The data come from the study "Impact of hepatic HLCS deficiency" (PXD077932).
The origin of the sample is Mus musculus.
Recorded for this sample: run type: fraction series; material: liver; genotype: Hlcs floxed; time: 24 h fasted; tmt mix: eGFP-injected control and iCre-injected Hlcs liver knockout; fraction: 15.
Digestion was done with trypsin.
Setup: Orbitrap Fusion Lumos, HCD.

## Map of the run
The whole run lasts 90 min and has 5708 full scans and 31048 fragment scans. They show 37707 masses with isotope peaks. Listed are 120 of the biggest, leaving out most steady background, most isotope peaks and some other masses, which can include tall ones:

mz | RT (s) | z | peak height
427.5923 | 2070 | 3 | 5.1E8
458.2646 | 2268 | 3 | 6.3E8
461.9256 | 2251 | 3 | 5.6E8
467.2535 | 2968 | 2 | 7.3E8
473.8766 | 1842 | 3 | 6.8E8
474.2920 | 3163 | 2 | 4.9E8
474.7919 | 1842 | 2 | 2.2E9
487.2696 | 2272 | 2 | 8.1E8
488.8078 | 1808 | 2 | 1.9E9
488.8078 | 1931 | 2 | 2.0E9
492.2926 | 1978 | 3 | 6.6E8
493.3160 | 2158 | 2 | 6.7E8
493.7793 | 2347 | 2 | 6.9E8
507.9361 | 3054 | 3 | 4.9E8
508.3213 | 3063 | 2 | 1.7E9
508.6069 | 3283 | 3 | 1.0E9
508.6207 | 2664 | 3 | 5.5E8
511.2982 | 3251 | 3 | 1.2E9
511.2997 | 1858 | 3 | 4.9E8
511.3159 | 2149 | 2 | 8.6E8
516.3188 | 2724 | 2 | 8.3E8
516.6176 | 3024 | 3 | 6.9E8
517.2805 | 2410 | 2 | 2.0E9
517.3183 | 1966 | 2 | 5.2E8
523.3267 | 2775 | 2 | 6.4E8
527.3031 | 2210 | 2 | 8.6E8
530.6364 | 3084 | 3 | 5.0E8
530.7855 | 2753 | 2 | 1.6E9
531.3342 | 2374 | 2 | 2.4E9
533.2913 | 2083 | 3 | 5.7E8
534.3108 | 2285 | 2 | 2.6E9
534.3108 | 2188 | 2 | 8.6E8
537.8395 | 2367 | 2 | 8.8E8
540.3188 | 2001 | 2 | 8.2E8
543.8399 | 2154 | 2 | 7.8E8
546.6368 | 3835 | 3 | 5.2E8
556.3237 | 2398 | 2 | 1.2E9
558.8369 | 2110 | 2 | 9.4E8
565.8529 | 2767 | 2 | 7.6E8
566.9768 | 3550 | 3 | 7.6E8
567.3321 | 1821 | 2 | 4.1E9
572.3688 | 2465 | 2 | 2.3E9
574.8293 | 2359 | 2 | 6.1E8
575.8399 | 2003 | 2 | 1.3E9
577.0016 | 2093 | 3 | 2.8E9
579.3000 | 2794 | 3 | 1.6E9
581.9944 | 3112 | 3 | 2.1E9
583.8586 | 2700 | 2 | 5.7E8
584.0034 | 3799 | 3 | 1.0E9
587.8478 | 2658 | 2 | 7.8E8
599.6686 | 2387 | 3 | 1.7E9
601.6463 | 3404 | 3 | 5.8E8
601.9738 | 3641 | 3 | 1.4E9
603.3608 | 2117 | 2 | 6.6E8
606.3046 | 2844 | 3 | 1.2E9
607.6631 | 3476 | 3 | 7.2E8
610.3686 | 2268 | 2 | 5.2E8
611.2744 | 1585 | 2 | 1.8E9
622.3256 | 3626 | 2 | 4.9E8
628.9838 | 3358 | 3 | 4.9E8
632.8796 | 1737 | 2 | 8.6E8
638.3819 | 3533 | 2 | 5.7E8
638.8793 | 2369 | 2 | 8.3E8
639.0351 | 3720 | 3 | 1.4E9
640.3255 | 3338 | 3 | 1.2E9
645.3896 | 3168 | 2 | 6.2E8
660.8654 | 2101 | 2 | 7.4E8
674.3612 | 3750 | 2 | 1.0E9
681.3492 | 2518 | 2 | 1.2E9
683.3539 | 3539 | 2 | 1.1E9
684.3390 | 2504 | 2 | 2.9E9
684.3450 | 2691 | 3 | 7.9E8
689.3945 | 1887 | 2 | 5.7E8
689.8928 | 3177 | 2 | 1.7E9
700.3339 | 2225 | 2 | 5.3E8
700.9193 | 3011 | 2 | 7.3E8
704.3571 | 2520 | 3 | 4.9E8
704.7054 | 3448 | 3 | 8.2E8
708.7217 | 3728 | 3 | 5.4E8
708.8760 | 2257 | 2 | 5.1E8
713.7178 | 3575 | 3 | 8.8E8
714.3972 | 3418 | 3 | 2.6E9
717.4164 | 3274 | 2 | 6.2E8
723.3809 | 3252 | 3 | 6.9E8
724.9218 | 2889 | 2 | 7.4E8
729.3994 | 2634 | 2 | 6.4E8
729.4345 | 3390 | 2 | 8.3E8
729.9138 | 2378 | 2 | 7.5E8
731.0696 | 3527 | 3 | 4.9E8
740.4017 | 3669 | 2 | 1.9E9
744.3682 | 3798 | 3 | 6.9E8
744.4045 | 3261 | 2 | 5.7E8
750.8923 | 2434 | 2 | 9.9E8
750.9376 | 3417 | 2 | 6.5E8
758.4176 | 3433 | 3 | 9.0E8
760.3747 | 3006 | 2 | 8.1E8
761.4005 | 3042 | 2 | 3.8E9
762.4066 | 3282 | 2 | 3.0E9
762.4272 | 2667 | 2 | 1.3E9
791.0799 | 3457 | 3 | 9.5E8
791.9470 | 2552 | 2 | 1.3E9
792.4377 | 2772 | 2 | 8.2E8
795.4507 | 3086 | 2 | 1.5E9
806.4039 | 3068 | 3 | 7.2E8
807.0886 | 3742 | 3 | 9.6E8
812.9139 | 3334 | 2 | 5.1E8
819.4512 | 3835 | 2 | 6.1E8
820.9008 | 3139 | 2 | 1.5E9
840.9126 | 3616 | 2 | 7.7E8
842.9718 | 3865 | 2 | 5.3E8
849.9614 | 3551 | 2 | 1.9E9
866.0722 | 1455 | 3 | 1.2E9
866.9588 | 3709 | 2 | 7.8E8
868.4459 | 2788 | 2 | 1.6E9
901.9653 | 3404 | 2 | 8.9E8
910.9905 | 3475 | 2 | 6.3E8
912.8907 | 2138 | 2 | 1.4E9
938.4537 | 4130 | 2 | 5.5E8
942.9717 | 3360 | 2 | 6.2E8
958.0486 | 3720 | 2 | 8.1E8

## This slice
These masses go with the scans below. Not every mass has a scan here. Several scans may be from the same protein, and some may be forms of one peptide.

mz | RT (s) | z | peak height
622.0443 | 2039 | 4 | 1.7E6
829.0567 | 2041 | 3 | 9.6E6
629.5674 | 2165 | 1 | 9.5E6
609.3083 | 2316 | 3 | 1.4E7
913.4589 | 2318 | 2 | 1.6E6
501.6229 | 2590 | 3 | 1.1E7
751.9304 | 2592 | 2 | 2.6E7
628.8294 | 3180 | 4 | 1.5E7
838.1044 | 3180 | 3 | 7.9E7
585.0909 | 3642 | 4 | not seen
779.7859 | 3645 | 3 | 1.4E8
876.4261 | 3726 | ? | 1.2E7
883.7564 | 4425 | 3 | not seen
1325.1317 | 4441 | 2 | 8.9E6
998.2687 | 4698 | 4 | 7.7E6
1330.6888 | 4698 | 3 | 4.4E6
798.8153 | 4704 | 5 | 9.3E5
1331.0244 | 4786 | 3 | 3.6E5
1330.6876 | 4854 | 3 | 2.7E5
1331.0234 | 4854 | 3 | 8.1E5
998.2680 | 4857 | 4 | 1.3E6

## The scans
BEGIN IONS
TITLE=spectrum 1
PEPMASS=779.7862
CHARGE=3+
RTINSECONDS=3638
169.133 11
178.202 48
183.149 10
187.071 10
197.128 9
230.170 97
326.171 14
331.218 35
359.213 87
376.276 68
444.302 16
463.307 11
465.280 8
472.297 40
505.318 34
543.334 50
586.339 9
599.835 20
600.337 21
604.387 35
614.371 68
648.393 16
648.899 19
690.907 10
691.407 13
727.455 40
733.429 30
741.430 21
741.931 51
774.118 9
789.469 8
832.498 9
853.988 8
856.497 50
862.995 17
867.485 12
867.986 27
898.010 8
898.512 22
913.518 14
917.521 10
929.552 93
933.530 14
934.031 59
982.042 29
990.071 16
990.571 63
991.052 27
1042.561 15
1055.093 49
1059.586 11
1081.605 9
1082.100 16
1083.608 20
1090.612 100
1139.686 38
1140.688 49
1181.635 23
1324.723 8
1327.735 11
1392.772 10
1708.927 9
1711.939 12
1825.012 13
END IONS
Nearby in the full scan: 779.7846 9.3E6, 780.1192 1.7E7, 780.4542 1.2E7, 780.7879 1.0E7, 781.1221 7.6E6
Peak labels:
y1 +K[+229.1629]: 376.276
y2 +E: 505.318
y3 +V: 604.387
y4 +E: 733.429
y5 +V: 832.498
y6 +P: 929.552
y6++: 465.280
y8 +PL: 1139.686
y9++ +R: 648.393
y11++ +GE: 741.430
y14++ +ALE: 898.010
y15++ +A: 933.530
y16++ +I: 990.071
b1 +[+229.1629]-E: 359.213
b2 +I: 472.297
b3 +A: 543.334
b4 +A: 614.371
b5 +L: 727.455
b6 +E: 856.497
b7 +G: 913.518
b8 +E: 1042.561
b9++ +R: 599.835
b14++: 867.485
b9-NH3: 1181.635
a1: 331.218
a2: 444.302
prec-NH3+++: 774.118
int. PV-CO: 169.133
int. EG: 187.071
int. PV: 197.128
int. PVE: 326.171
tag ion: 230.170
b9++ 13C: 600.337
y9++ 13C: 648.899
y8 13C: 1140.688
Best match: [+229.1629]-EIAALEGERPLPVEVEK[+229.1629]
Probability correct: 99%
Protein: Hepatoma-derived growth factor (Hdgf, P51859)

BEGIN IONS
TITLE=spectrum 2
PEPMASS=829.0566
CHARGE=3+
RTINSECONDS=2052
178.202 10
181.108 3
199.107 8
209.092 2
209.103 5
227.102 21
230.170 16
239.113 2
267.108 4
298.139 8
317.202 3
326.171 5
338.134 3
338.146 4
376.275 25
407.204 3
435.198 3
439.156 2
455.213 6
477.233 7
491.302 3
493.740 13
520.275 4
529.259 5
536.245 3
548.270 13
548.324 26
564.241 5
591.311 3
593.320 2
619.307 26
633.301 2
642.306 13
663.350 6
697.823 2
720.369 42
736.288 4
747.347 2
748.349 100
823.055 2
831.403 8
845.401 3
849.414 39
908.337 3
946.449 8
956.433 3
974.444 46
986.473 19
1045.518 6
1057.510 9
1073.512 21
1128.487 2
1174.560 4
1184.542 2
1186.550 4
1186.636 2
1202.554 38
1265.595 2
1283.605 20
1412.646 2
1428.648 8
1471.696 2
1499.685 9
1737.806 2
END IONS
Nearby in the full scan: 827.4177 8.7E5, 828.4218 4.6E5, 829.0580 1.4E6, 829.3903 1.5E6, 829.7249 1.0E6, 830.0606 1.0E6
Peak labels:
y1 +K[+229.1629]: 376.275
y2 +D: 491.302
y3 +G: 548.324
y4 +D: 663.350
y5 +G: 720.369
y6 +E: 849.414
y7 +H: 986.473
y7++: 493.740
y8 +A: 1057.510
y8++: 529.259
y9 +E: 1186.550
y10 +P: 1283.605
y10++: 642.306
y11 +E: 1412.646
y14 +PEV: 1737.806
b1 +[+229.1629]-S: 317.202
b2 +C[+57.0215]: 477.233
b3 +A: 548.270
b4 +A: 619.307
b5 +E: 748.349
b6 +P: 845.401
b7 +E: 974.444
b8 +V: 1073.512
b9 +E: 1202.554
b11 +PE: 1428.648
b12 +A: 1499.685
y6-H2O: 831.403
y10-H2O: 1265.595
y10-H2O++: 633.301
y11-H2O++: 697.823
b7-H2O: 956.433
b9-H2O: 1184.542
a3: 520.275
a4: 591.311
a7: 946.449
a8: 1045.518
a9: 1174.560
a12: 1471.696
prec-H2O+++: 823.055
int. AH-CO: 181.108
int. EP-CO: 199.107
int. EP-H2O: 209.092
int. AH: 209.103
int. EP: 227.102
int. HE-CO: 239.113
int. HE: 267.108
int. AEP: 298.139
int. PEV: 326.171
int. EAH: 338.146
int. PEAH: 435.198
int. HEGD: 439.156
int. EPEV: 455.213
int. PEAHE: 564.241
tag ion: 230.170
Best match: [+229.1629]-SC[+57.0215]AAEPEVEPEAHEGDGDK[+229.1629]
Probability correct: 99%
Protein: Hepatoma-derived growth factor (Hdgf, P51859)

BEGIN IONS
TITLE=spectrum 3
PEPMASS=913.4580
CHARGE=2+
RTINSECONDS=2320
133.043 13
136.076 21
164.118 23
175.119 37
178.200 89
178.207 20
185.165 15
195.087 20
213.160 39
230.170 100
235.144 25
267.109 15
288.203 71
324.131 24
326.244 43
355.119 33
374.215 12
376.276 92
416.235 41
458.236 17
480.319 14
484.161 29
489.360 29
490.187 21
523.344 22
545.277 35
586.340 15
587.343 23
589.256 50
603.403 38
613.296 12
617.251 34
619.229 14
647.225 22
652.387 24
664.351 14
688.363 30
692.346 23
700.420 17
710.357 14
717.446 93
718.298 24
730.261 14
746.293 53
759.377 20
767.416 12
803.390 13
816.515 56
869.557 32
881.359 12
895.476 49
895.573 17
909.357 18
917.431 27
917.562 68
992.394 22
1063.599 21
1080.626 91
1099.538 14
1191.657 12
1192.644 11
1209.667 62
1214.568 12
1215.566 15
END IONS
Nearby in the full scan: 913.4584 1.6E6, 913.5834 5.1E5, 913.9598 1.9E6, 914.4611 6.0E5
Peak labels:
y1 +K[+229.1629]: 376.276
y2 +L: 489.360
y3 +N: 603.403
y4 +N: 717.446
y5 +V: 816.515
y6 +T: 917.562
y7 +Y: 1080.626
y8 +E: 1209.667
b5: 617.251
b6 +E: 746.293
b7 +Y: 909.357
y4-NH3: 700.420
y7-NH3: 1063.599
y8-H2O: 1191.657
y8-NH3: 1192.644
b8-H2O: 992.394
a2: 235.144
a5: 589.256
a6: 718.298
a7: 881.359
int. GHE: 324.131
int. C[+57.0215]GH: 355.119
int. C[+57.0215]GHE: 484.161
imm. C(cam): 133.043
imm. Y: 136.076
tag ion: 230.170
Best match: VYC[+57.0215]GHEYTVNNLK[+229.1629]
Probability correct: 99%
Protein: Hydroxyacylglutathione hydrolase, mitochondrial (Hagh, Q99KB8)

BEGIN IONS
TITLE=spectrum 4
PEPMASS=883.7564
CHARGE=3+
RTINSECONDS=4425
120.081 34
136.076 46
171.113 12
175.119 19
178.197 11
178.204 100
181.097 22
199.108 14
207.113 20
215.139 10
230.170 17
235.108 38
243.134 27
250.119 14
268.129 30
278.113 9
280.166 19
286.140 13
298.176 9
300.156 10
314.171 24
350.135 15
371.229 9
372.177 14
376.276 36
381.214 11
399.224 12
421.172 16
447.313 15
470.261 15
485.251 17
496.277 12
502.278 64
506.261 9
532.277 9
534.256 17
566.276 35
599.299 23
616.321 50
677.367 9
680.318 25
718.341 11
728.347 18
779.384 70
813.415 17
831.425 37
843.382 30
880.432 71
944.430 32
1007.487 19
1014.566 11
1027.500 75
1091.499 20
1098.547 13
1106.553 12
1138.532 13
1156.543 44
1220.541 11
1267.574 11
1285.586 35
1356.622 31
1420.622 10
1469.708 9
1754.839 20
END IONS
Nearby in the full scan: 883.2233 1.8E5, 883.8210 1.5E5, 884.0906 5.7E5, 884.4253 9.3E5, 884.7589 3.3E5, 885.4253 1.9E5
Peak labels:
y1 +R: 175.119
y4 +PFM[+15.9949]: 566.276
y5 +N: 680.318
y6 +Y: 843.382
y7 +T: 944.430
y8 +F: 1091.499
y9 +E: 1220.541
y11 +AE: 1420.622
b2 +YA: 235.108
b5 +IGE: 534.256
b8 +PTV: 831.425
y4-CH4SO: 502.278
y5-CH4SO: 616.321
y6-CH4SO: 779.384
y7-CH4SO: 880.432
y8-CH4SO: 1027.500
y9-CH4SO: 1156.543
y10-CH4SO: 1285.586
y11-CH4SO: 1356.622
y12-CH4SO: 1469.708
y15-CH4SO: 1754.839
b8-H2O: 813.415
b11-H2O: 1098.547
a2: 207.113
a5: 506.261
int. PST-H2O: 268.129
int. PTV-H2O: 280.166
int. PST: 286.140
int. PTV: 298.176
int. IGE: 300.156
int. LAE: 314.171
int. PSTL: 399.224
int. PSTLA: 470.261
imm. F: 120.081
imm. Y: 136.076
Best match: YAIGEPTVPSTLAEEFTYNPFM[+15.9949]R
Probability correct: 95%
Protein: Hydroxyacylglutathione hydrolase, mitochondrial (Hagh, Q99KB8)

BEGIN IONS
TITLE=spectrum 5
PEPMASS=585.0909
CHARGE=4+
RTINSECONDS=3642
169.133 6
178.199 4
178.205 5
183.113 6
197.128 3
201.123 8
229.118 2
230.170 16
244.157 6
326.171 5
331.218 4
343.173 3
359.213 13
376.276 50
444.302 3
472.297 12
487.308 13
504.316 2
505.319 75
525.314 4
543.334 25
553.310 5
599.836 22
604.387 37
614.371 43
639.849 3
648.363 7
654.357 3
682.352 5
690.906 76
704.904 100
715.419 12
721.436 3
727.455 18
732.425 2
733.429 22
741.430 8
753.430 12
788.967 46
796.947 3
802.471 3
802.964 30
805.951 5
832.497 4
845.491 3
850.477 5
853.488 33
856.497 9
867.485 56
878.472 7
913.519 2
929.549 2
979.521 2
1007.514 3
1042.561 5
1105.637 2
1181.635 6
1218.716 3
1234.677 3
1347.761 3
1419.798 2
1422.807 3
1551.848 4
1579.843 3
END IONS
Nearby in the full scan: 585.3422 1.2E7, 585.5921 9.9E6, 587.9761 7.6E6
Same neutral mass as scan 1, in a different charge state and at about the same time. Recurring here: scan 1's b14++, y1, y2, y3, y4, y5, y6 and y11++.
Peak labels:
y1 +K[+229.1629]: 376.276
y2 +E: 505.319
y3 +V: 604.387
y4 +E: 733.429
y5 +V: 832.497
y6 +P: 929.549
y11++: 741.430
y12++ +E: 805.951
b1 +[+229.1629]-E: 359.213
b2 +I: 472.297
b3 +A: 543.334
b4 +A: 614.371
b5 +L: 727.455
b6 +E: 856.497
b7 +G: 913.519
b8 +E: 1042.561
b9++ +R: 599.836
b10++ +P: 648.363
b11++ +L: 704.904
b12++ +P: 753.430
b13++ +V: 802.964
b14++ +E: 867.485
y2-H2O: 487.308
y2-H2O++: 244.157
y4-H2O: 715.419
y11-H2O++: 732.425
y12-H2O++: 796.947
y13-H2O++: 853.488
b9-NH3: 1181.635
b10-NH3++: 639.849
a1: 331.218
a2: 444.302
int. PV-CO: 169.133
int. PV: 197.128
int. VE-CO: 201.123
int. VE: 229.118
int. PVE: 326.171
int. GER: 343.173
tag ion: 230.170
Best match: [+229.1629]-EIAALEGERPLPVEVEK[+229.1629]
Probability correct: 99%
Protein: Hepatoma-derived growth factor (Hdgf, P51859)

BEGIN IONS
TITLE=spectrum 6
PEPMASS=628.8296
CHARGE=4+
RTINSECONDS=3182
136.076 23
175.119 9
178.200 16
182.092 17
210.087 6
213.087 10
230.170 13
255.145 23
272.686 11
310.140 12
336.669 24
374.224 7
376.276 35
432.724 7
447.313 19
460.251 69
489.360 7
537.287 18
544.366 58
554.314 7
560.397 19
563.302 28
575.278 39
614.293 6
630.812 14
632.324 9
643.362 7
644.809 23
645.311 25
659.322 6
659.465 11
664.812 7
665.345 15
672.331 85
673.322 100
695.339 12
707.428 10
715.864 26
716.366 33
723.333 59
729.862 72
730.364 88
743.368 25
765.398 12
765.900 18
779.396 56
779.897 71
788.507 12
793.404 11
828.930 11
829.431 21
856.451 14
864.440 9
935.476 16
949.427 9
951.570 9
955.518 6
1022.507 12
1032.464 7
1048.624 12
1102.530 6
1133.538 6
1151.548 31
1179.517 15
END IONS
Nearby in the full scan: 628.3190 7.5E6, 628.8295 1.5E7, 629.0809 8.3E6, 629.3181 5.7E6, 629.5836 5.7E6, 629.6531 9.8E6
Peak labels:
y1 +R: 175.119
y4 +TSP: 460.251
y5 +D: 575.278
y6 +P: 672.331
y6++: 336.669
y7 +A: 743.368
y8 +I: 856.451
y9 +V: 955.518
b2 +[+229.1629]-SG: 374.224
b3 +Y: 537.287
b4 +Q: 665.345
b5 +Q: 793.404
b6 +A: 864.440
b7 +A: 935.476
b8 +S: 1022.507
b9 +E: 1151.548
b10++ +H: 644.809
b11++ +G: 673.322
b12++ +L: 729.862
b13++ +V: 779.396
b14++ +V: 828.930
y2-NH3: 255.145
b9-H2O: 1133.538
b11-NH3++: 664.812
int. PD: 213.087
imm. Y: 136.076
tag ion: 230.170
b10++ 13C: 645.311
b12++ 13C: 730.364
b13++ 13C: 779.897
b14++ 13C: 829.431
Best match: [+229.1629]-SGYQQAASEHGLVVIAPDTSPR
Probability correct: 99%
Protein: S-formylglutathione hydrolase (Esd, Q9R0P3)

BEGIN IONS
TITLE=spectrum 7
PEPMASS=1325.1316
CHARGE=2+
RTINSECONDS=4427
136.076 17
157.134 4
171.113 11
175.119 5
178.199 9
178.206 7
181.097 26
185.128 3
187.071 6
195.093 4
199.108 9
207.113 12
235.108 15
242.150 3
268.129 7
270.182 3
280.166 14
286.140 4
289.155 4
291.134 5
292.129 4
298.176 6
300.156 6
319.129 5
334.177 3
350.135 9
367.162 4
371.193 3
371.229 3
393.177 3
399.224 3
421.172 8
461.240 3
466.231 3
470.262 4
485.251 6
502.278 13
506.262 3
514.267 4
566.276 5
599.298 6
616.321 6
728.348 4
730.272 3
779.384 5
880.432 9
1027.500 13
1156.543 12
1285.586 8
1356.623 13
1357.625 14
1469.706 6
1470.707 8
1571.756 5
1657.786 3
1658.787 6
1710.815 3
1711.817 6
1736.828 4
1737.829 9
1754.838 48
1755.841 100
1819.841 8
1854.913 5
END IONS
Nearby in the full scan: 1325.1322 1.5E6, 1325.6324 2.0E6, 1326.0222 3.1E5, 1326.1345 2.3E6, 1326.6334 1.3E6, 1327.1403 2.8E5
Peak labels:
y1 +R: 175.119
y4 +PFM[+15.9949]: 566.276
b2 +YA: 235.108
y4-CH4SO: 502.278
y5-CH4SO: 616.321
y6-CH4SO: 779.384
y7-CH4SO: 880.432
y8-CH4SO: 1027.500
y9-CH4SO: 1156.543
y10-CH4SO: 1285.586
y11-CH4SO: 1356.623
y12-CH4SO: 1469.706
y14-CH4SO: 1657.786
y15-CH4SO: 1754.838
a2: 207.113
imm. Y: 136.076
y11-CH4SO 13C: 1357.625
y12-CH4SO 13C: 1470.707
y14-CH4SO 13C: 1658.787
y15-CH4SO 13C: 1755.841
Best match: YAIGEPTVPSTLAEEFTYNPFM[+15.9949]R
Probability correct: 50%
Protein: Hydroxyacylglutathione hydrolase, mitochondrial (Hagh, Q99KB8), if the peptide is right

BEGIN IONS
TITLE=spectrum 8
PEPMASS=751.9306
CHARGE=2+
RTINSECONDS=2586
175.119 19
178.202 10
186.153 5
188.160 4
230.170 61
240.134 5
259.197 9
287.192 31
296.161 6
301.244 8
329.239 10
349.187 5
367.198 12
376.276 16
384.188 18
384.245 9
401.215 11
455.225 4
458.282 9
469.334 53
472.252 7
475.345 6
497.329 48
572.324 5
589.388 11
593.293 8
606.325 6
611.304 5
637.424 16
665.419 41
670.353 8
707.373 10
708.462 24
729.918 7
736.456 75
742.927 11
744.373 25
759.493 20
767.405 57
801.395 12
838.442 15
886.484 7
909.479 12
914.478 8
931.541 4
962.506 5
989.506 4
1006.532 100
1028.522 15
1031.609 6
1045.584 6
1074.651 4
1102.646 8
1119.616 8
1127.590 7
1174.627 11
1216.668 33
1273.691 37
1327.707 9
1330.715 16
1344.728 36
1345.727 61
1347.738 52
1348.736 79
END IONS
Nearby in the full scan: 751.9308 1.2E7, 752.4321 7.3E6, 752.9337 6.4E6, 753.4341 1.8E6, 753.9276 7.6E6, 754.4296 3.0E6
Peak labels:
y1 +R: 175.119
y3 +PE: 401.215
y4 +A: 472.252
y6 +PT: 670.353
y7 +P: 767.405
y8 +A: 838.442
y9 +A: 909.479
y10 +P: 1006.532
y11 +L: 1119.616
y12 +P: 1216.668
b1 +[+229.1629]-G: 287.192
b2 +P: 384.245
b3 +L: 497.329
b5 +PA: 665.419
b6 +A: 736.456
b9 +PPT: 1031.609
b10 +A: 1102.646
y3-NH3: 384.188
y4-NH3: 455.225
y10-NH3: 989.506
a1: 259.197
a3: 469.334
a5: 637.424
a6: 708.462
a10: 1074.651
prec-H2O++: 742.927
int. PAA: 240.134
int. PPT: 296.161
int. APPT: 367.198
int. PPTAPE: 593.293
tag ion: 230.170
Best match: [+229.1629]-GPLPAAPPTAPER
Probability correct: 99%
Protein: Reticulon-4 (Rtn4, Q99P72)

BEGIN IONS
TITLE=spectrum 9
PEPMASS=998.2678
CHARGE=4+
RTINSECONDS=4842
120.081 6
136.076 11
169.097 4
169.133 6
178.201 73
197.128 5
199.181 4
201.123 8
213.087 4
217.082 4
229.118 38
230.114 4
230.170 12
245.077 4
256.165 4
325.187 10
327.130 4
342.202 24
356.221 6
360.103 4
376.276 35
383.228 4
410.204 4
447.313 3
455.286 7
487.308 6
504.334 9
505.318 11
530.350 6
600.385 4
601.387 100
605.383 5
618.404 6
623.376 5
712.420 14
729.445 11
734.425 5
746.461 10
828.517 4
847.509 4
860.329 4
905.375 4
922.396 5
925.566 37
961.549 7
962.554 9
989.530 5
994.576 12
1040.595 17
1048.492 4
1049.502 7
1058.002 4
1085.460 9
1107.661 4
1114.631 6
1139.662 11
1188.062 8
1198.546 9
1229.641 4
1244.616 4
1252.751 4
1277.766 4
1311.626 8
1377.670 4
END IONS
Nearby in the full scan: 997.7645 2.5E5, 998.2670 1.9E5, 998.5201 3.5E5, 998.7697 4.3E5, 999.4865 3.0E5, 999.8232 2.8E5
Peak labels:
y1 +K[+229.1629]: 376.276
y2 +Q: 504.334
y3 +P: 601.387
y4 +Q: 729.445
y5 +V: 828.517
y6 +P: 925.566
y7 +D: 1040.595
y8 +V: 1139.662
y9 +I: 1252.751
b2 +VE: 229.118
b3 +L: 342.202
b4 +L: 455.286
b6 +PA: 623.376
b11: 1229.641
y2-NH3: 487.308
y4-NH3: 712.420
a2: 201.123
int. PA: 169.097
int. PV-CO: 169.133
int. PV: 197.128
int. DP: 213.087
int. TD: 217.082
int. TQ: 230.114
int. DE: 245.077
int. AAI: 256.165
int. PVQ: 325.187
int. ELL: 356.221
int. DED: 360.103
int. PALT: 383.228
imm. Y: 136.076
tag ion: 230.170
Best match: VELLPALTDNYM[+15.9949]YLIIDEDTQEAAIVDPVQPQK[+229.1629]
Probability correct: 90%
Protein: Hydroxyacylglutathione hydrolase, mitochondrial (Hagh, Q99KB8)

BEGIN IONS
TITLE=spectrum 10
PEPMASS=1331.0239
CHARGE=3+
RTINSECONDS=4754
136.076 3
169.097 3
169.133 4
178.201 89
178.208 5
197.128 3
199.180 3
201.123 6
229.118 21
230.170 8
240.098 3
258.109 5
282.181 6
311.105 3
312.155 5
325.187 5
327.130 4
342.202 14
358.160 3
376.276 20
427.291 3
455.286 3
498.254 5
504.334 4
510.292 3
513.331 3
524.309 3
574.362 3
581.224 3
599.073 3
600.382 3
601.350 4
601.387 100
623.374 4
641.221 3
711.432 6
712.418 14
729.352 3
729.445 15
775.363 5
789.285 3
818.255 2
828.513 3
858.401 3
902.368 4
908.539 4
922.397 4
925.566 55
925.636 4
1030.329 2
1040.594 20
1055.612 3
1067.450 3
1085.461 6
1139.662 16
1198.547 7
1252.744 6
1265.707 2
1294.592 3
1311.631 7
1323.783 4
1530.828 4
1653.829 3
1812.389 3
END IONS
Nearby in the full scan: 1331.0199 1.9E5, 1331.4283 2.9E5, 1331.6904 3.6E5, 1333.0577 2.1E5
Relative to scan 9, this peptide measures about 1.01 Da heavier. The peaks in common include scan 9's y2, y3, y4, y5, y6, y7, y8 and y9.
Peak labels:
y1 +K[+229.1629]: 376.276
y2 +Q: 504.334
y3 +P: 601.387
y4 +Q: 729.445
y5 +V: 828.513
y6 +P: 925.566
y7 +D: 1040.594
y8 +V: 1139.662
y9 +I: 1252.744
y10 +A: 1323.783
y4-H2O: 711.432
y4-NH3: 712.418
y6-NH3: 908.539
int. PA: 169.097
int. PV-CO: 169.133
int. PV: 197.128
int. ID-CO: 201.123
int. ID: 229.118
int. QE-H2O: 240.098
int. QE: 258.109
int. LPA: 282.181
int. YM[+15.9949]: 311.105
int. VDP: 312.155
int. PVQ: 325.187
int. IID: 342.202
int. IDE: 358.160
int. LIID: 455.286
int. PALTD: 498.254
imm. Y: 136.076
tag ion: 230.170
Best match: [+229.1629]-LLPALTDNYM[+15.9949]YLIIDEDTQEAAIVDPVQPQK[+229.1629]
Probability correct: 85%
Protein: Hydroxyacylglutathione hydrolase, mitochondrial (Hagh, Q99KB8)

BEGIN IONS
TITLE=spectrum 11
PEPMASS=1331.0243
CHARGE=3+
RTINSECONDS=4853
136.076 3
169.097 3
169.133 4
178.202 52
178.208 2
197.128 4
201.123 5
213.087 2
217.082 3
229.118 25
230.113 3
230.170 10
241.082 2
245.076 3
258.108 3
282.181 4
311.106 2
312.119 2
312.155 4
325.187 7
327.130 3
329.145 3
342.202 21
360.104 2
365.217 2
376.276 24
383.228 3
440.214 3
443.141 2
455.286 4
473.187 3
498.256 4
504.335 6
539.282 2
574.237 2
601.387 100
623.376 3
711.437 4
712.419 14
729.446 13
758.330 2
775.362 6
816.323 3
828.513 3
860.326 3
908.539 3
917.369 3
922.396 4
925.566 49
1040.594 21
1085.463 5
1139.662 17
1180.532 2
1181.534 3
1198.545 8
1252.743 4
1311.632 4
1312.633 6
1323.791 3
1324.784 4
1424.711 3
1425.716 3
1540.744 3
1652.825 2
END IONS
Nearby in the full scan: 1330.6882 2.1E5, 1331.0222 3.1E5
Same precursor as scan 10, but 2 min later. The peaks in common include scan 10's y3, y4, y5, y6, y7, y8, y9 and y10.
Peak labels:
y1 +K[+229.1629]: 376.276
y2 +Q: 504.335
y3 +P: 601.387
y4 +Q: 729.446
y5 +V: 828.513
y6 +P: 925.566
y7 +D: 1040.594
y8 +V: 1139.662
y9 +I: 1252.743
y10 +A: 1323.791
y4-H2O: 711.437
y4-NH3: 712.419
y6-NH3: 908.539
int. PA: 169.097
int. PV-CO: 169.133
int. PV: 197.128
int. ID-CO: 201.123
int. DP: 213.087
int. TD: 217.082
int. ID: 229.118
int. TQ: 230.113
int. DE: 245.076
int. QE: 258.108
int. LPA: 282.181
int. YM[+15.9949]: 311.106
int. VDP: 312.155
int. PVQ: 325.187
int. QEA: 329.145
int. IID: 342.202
int. DED: 360.104
int. PALT: 383.228
int. DPVQ: 440.214
int. LIID: 455.286
int. IDED: 473.187
int. PALTD: 498.256
imm. Y: 136.076
tag ion: 230.170
y10 13C: 1324.784
Best match: [+229.1629]-LLPALTDNYM[+15.9949]YLIIDEDTQEAAIVDPVQPQK[+229.1629]
Probability correct: 85%
Protein: Hydroxyacylglutathione hydrolase, mitochondrial (Hagh, Q99KB8)

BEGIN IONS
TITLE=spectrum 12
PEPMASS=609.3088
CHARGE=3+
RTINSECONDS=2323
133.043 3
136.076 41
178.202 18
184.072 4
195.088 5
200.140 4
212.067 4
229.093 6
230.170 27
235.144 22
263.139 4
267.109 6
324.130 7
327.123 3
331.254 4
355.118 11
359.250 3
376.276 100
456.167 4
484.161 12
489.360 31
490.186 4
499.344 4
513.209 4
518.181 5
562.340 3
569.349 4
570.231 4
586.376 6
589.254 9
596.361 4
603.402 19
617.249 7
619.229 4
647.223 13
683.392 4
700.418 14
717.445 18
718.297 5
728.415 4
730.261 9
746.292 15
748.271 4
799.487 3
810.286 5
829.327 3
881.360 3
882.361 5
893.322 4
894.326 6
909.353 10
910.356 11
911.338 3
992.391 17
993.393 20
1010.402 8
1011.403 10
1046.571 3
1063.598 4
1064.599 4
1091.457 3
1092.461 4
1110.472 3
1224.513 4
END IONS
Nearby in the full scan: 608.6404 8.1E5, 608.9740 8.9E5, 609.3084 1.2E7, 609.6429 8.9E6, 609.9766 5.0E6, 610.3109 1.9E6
Same neutral mass as scan 3, in a different charge state and at about the same time. Recurring here: that scan's b5, b6, b7, y1, y2, y3 and y4.
Peak labels:
y1 +K[+229.1629]: 376.276
y2 +L: 489.360
y3 +N: 603.402
y4 +N: 717.445
b2 +VY: 263.139
b5 +C[+57.0215]GH: 617.249
b6 +E: 746.292
b7 +Y: 909.353
b8 +T: 1010.402
y1-NH3: 359.250
y3-NH3: 586.376
y4-NH3: 700.418
y5-NH3: 799.487
y7-NH3: 1063.598
b8-H2O: 992.391
b9-H2O: 1091.457
a2: 235.144
a5: 589.254
a6: 718.297
a7: 881.360
int. GH: 195.088
int. NN: 229.093
int. HE: 267.109
int. GHE: 324.130
int. C[+57.0215]GH: 355.118
int. C[+57.0215]GHE: 484.161
int. YC[+57.0215]GH: 518.181
imm. C(cam): 133.043
imm. Y: 136.076
tag ion: 230.170
b7 13C: 910.356
b8-H2O 13C: 993.393
b8 13C: 1011.403
y7-NH3 13C: 1064.599
b9-H2O 13C: 1092.461
Best match: VYC[+57.0215]GHEYTVNNLK[+229.1629]
Probability correct: 99%
Protein: Hydroxyacylglutathione hydrolase, mitochondrial (Hagh, Q99KB8)

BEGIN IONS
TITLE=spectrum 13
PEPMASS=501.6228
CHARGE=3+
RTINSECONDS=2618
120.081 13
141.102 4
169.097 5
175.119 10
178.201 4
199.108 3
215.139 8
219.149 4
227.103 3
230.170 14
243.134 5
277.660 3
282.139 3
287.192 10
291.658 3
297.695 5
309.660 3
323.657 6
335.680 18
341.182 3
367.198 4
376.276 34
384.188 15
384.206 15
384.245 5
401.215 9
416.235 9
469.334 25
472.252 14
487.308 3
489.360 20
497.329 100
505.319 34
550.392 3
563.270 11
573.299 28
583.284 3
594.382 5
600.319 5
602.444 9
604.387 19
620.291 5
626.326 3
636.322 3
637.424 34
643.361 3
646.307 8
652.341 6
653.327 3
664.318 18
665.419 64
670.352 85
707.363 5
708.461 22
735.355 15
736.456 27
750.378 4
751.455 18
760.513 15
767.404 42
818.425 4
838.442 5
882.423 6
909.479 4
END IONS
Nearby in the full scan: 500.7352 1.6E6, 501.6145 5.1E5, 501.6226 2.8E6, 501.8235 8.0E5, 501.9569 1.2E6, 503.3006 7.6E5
The same neutral mass as scan 8, at another charge. The peaks in common include that scan's b6, y1, y3, y4, y6, y7, y8 and y9.
Peak labels:
y1 +R: 175.119
y3 +PE: 401.215
y4 +A: 472.252
y5 +T: 573.299
y6 +P: 670.352
y6++: 335.680
y7 +P: 767.404
y7++: 384.206
y8 +A: 838.442
y9 +A: 909.479
b1 +[+229.1629]-G: 287.192
b2 +P: 384.245
b3 +L: 497.329
b4 +P: 594.382
b5 +A: 665.419
b6 +A: 736.456
y3-NH3: 384.188
y6-H2O: 652.341
y6-NH3: 653.327
y7-NH3: 750.378
y12-NH3++: 600.319
a3: 469.334
a5: 637.424
a6: 708.461
int. PA-CO: 141.102
int. PA: 169.097
int. PT: 199.108
int. PE: 227.103
int. APPT: 367.198
tag ion: 230.170
Best match: [+229.1629]-GPLPAAPPTAPER
Probability correct: 99%
Protein: Reticulon-4 (Rtn4, Q99P72)

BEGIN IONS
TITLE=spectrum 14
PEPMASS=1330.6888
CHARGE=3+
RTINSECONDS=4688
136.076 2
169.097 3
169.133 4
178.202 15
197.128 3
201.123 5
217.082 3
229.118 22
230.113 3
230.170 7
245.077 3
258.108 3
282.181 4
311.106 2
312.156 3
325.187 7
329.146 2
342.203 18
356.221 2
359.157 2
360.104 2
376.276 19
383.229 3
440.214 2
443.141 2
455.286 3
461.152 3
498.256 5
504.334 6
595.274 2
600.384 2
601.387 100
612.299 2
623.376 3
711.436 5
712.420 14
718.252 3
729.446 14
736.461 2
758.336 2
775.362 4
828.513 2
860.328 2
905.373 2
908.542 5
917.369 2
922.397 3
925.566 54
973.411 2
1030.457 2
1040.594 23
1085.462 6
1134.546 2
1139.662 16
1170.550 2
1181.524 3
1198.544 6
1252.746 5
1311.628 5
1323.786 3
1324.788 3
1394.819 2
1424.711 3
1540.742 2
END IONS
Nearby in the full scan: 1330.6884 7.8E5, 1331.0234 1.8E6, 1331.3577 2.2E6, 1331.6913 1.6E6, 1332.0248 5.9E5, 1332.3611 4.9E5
The same neutral mass as scan 9, in a different charge state, but 3 min earlier. The peaks in common include that scan's y2, y3, y4, y5, y6, y7, y8 and y9.
Peak labels:
y1 +K[+229.1629]: 376.276
y2 +Q: 504.334
y3 +P: 601.387
y4 +Q: 729.446
y5 +V: 828.513
y6 +P: 925.566
y7 +D: 1040.594
y8 +V: 1139.662
y9 +I: 1252.746
y10 +A: 1323.786
y11 +A: 1394.819
b2 +VE: 229.118
b3 +L: 342.203
b4 +L: 455.286
b6 +PA: 623.376
b7 +L: 736.461
y4-H2O: 711.436
y4-NH3: 712.420
y6-NH3: 908.542
a2: 201.123
int. PA: 169.097
int. PV-CO: 169.133
int. PV: 197.128
int. TD: 217.082
int. TQ: 230.113
int. DE: 245.077
int. QE: 258.108
int. LPA: 282.181
int. YM[+15.9949]: 311.106
int. VDP: 312.156
int. PVQ: 325.187
int. QEA: 329.146
int. ELL: 356.221
int. TQE: 359.157
int. DED: 360.104
int. PALT: 383.229
int. DPVQ: 440.214
int. DEDT: 461.152
int. PALTD: 498.256
int. PALTDN: 612.299
imm. Y: 136.076
tag ion: 230.170
y10 13C: 1324.788
Best match: VELLPALTDNYM[+15.9949]YLIIDEDTQEAAIVDPVQPQK[+229.1629]
Probability correct: 99%
Protein: Hydroxyacylglutathione hydrolase, mitochondrial (Hagh, Q99KB8)

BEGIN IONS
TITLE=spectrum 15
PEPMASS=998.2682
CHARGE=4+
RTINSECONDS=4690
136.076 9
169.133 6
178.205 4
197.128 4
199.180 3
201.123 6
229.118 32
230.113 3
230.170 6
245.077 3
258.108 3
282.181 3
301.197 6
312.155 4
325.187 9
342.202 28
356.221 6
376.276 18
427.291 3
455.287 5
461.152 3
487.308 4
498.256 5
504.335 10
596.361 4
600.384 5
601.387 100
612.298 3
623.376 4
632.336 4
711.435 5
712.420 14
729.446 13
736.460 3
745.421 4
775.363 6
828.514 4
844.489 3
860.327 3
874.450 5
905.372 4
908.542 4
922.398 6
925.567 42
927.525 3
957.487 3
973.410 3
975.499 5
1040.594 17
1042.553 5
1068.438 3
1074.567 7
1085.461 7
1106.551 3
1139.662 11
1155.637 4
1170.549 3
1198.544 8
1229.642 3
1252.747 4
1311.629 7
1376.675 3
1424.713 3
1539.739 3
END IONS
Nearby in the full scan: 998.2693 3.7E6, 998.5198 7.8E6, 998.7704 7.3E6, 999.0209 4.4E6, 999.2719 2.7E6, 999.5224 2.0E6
Same neutral mass as scan 14, in a different charge state and at about the same time. The peaks in common include that scan's y2, y3, y4, y5, y6, y7, y8 and y9.
Peak labels:
y1 +K[+229.1629]: 376.276
y2 +Q: 504.335
y3 +P: 601.387
y3++: 301.197
y4 +Q: 729.446
y5 +V: 828.514
y6 +P: 925.567
y7 +D: 1040.594
y8 +V: 1139.662
y9 +I: 1252.747
b2 +VE: 229.118
b3 +L: 342.202
b4 +L: 455.287
b6 +PA: 623.376
b7 +L: 736.460
b11: 1229.642
b12 +M[+15.9949]: 1376.675
b13 +Y: 1539.739
y2-NH3: 487.308
y4-H2O: 711.435
y4-NH3: 712.420
y6-NH3: 908.542
a2: 201.123
a4: 427.291
int. PV-CO: 169.133
int. PV: 197.128
int. TQ: 230.113
int. DE: 245.077
int. QE: 258.108
int. LPA: 282.181
int. VDP: 312.155
int. PVQ: 325.187
int. ELL: 356.221
int. DEDT: 461.152
int. PALTD: 498.256
int. PALTDN: 612.298
imm. Y: 136.076
tag ion: 230.170
Best match: VELLPALTDNYM[+15.9949]YLIIDEDTQEAAIVDPVQPQK[+229.1629]
Probability correct: 99%
Protein: Hydroxyacylglutathione hydrolase, mitochondrial (Hagh, Q99KB8)

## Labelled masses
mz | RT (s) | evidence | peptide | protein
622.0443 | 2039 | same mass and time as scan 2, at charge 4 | [+229.1629]-SC[+57.0215]AAEPEVEPEAHEGDGDK[+229.1629] | Hdgf
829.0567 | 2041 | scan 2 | [+229.1629]-SC[+57.0215]AAEPEVEPEAHEGDGDK[+229.1629] | Hdgf
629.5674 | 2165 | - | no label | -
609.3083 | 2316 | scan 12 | VYC[+57.0215]GHEYTVNNLK[+229.1629] | Hagh
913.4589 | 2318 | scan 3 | VYC[+57.0215]GHEYTVNNLK[+229.1629] | Hagh
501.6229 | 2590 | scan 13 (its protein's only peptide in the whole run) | [+229.1629]-GPLPAAPPTAPER | Rtn4 (rests on one peptide)
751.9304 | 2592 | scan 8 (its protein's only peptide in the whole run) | [+229.1629]-GPLPAAPPTAPER | Rtn4 (rests on one peptide)
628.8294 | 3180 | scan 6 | [+229.1629]-SGYQQAASEHGLVVIAPDTSPR | Esd
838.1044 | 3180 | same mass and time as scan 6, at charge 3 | [+229.1629]-SGYQQAASEHGLVVIAPDTSPR | Esd
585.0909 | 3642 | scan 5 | [+229.1629]-EIAALEGERPLPVEVEK[+229.1629] | Hdgf
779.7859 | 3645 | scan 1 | [+229.1629]-EIAALEGERPLPVEVEK[+229.1629] | Hdgf
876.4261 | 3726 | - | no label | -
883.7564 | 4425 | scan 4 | YAIGEPTVPSTLAEEFTYNPFM[+15.9949]R | Hagh
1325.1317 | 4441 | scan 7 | YAIGEPTVPSTLAEEFTYNPFM[+15.9949]R (only a guess) | Hagh, if the peptide is right
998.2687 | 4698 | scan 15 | VELLPALTDNYM[+15.9949]YLIIDEDTQEAAIVDPVQPQK[+229.1629] | Hagh
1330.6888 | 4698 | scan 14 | VELLPALTDNYM[+15.9949]YLIIDEDTQEAAIVDPVQPQK[+229.1629] | Hagh
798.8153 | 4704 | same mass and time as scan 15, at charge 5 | VELLPALTDNYM[+15.9949]YLIIDEDTQEAAIVDPVQPQK[+229.1629] | Hagh
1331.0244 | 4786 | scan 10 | [+229.1629]-LLPALTDNYM[+15.9949]YLIIDEDTQEAAIVDPVQPQK[+229.1629] | Hagh
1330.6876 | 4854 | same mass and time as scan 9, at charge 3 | VELLPALTDNYM[+15.9949]YLIIDEDTQEAAIVDPVQPQK[+229.1629] | Hagh
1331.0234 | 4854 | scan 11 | [+229.1629]-LLPALTDNYM[+15.9949]YLIIDEDTQEAAIVDPVQPQK[+229.1629] | Hagh
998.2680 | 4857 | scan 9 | VELLPALTDNYM[+15.9949]YLIIDEDTQEAAIVDPVQPQK[+229.1629] | Hagh

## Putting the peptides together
- Scans 1, 2 and 5: 2 peptides of Hepatoma-derived growth factor (Hdgf, P51859). These scans cover residues 107-125 and 181-197 of its 237 residues.
- Scans 3, 4, 9, 10, 11, 12, 14 and 15: 4 peptides of Hydroxyacylglutathione hydrolase, mitochondrial (Hagh, Q99KB8). These scans cover residues 52-84, 218-230 and 253-275 of its 309 residues. Scan 7 may belong here too.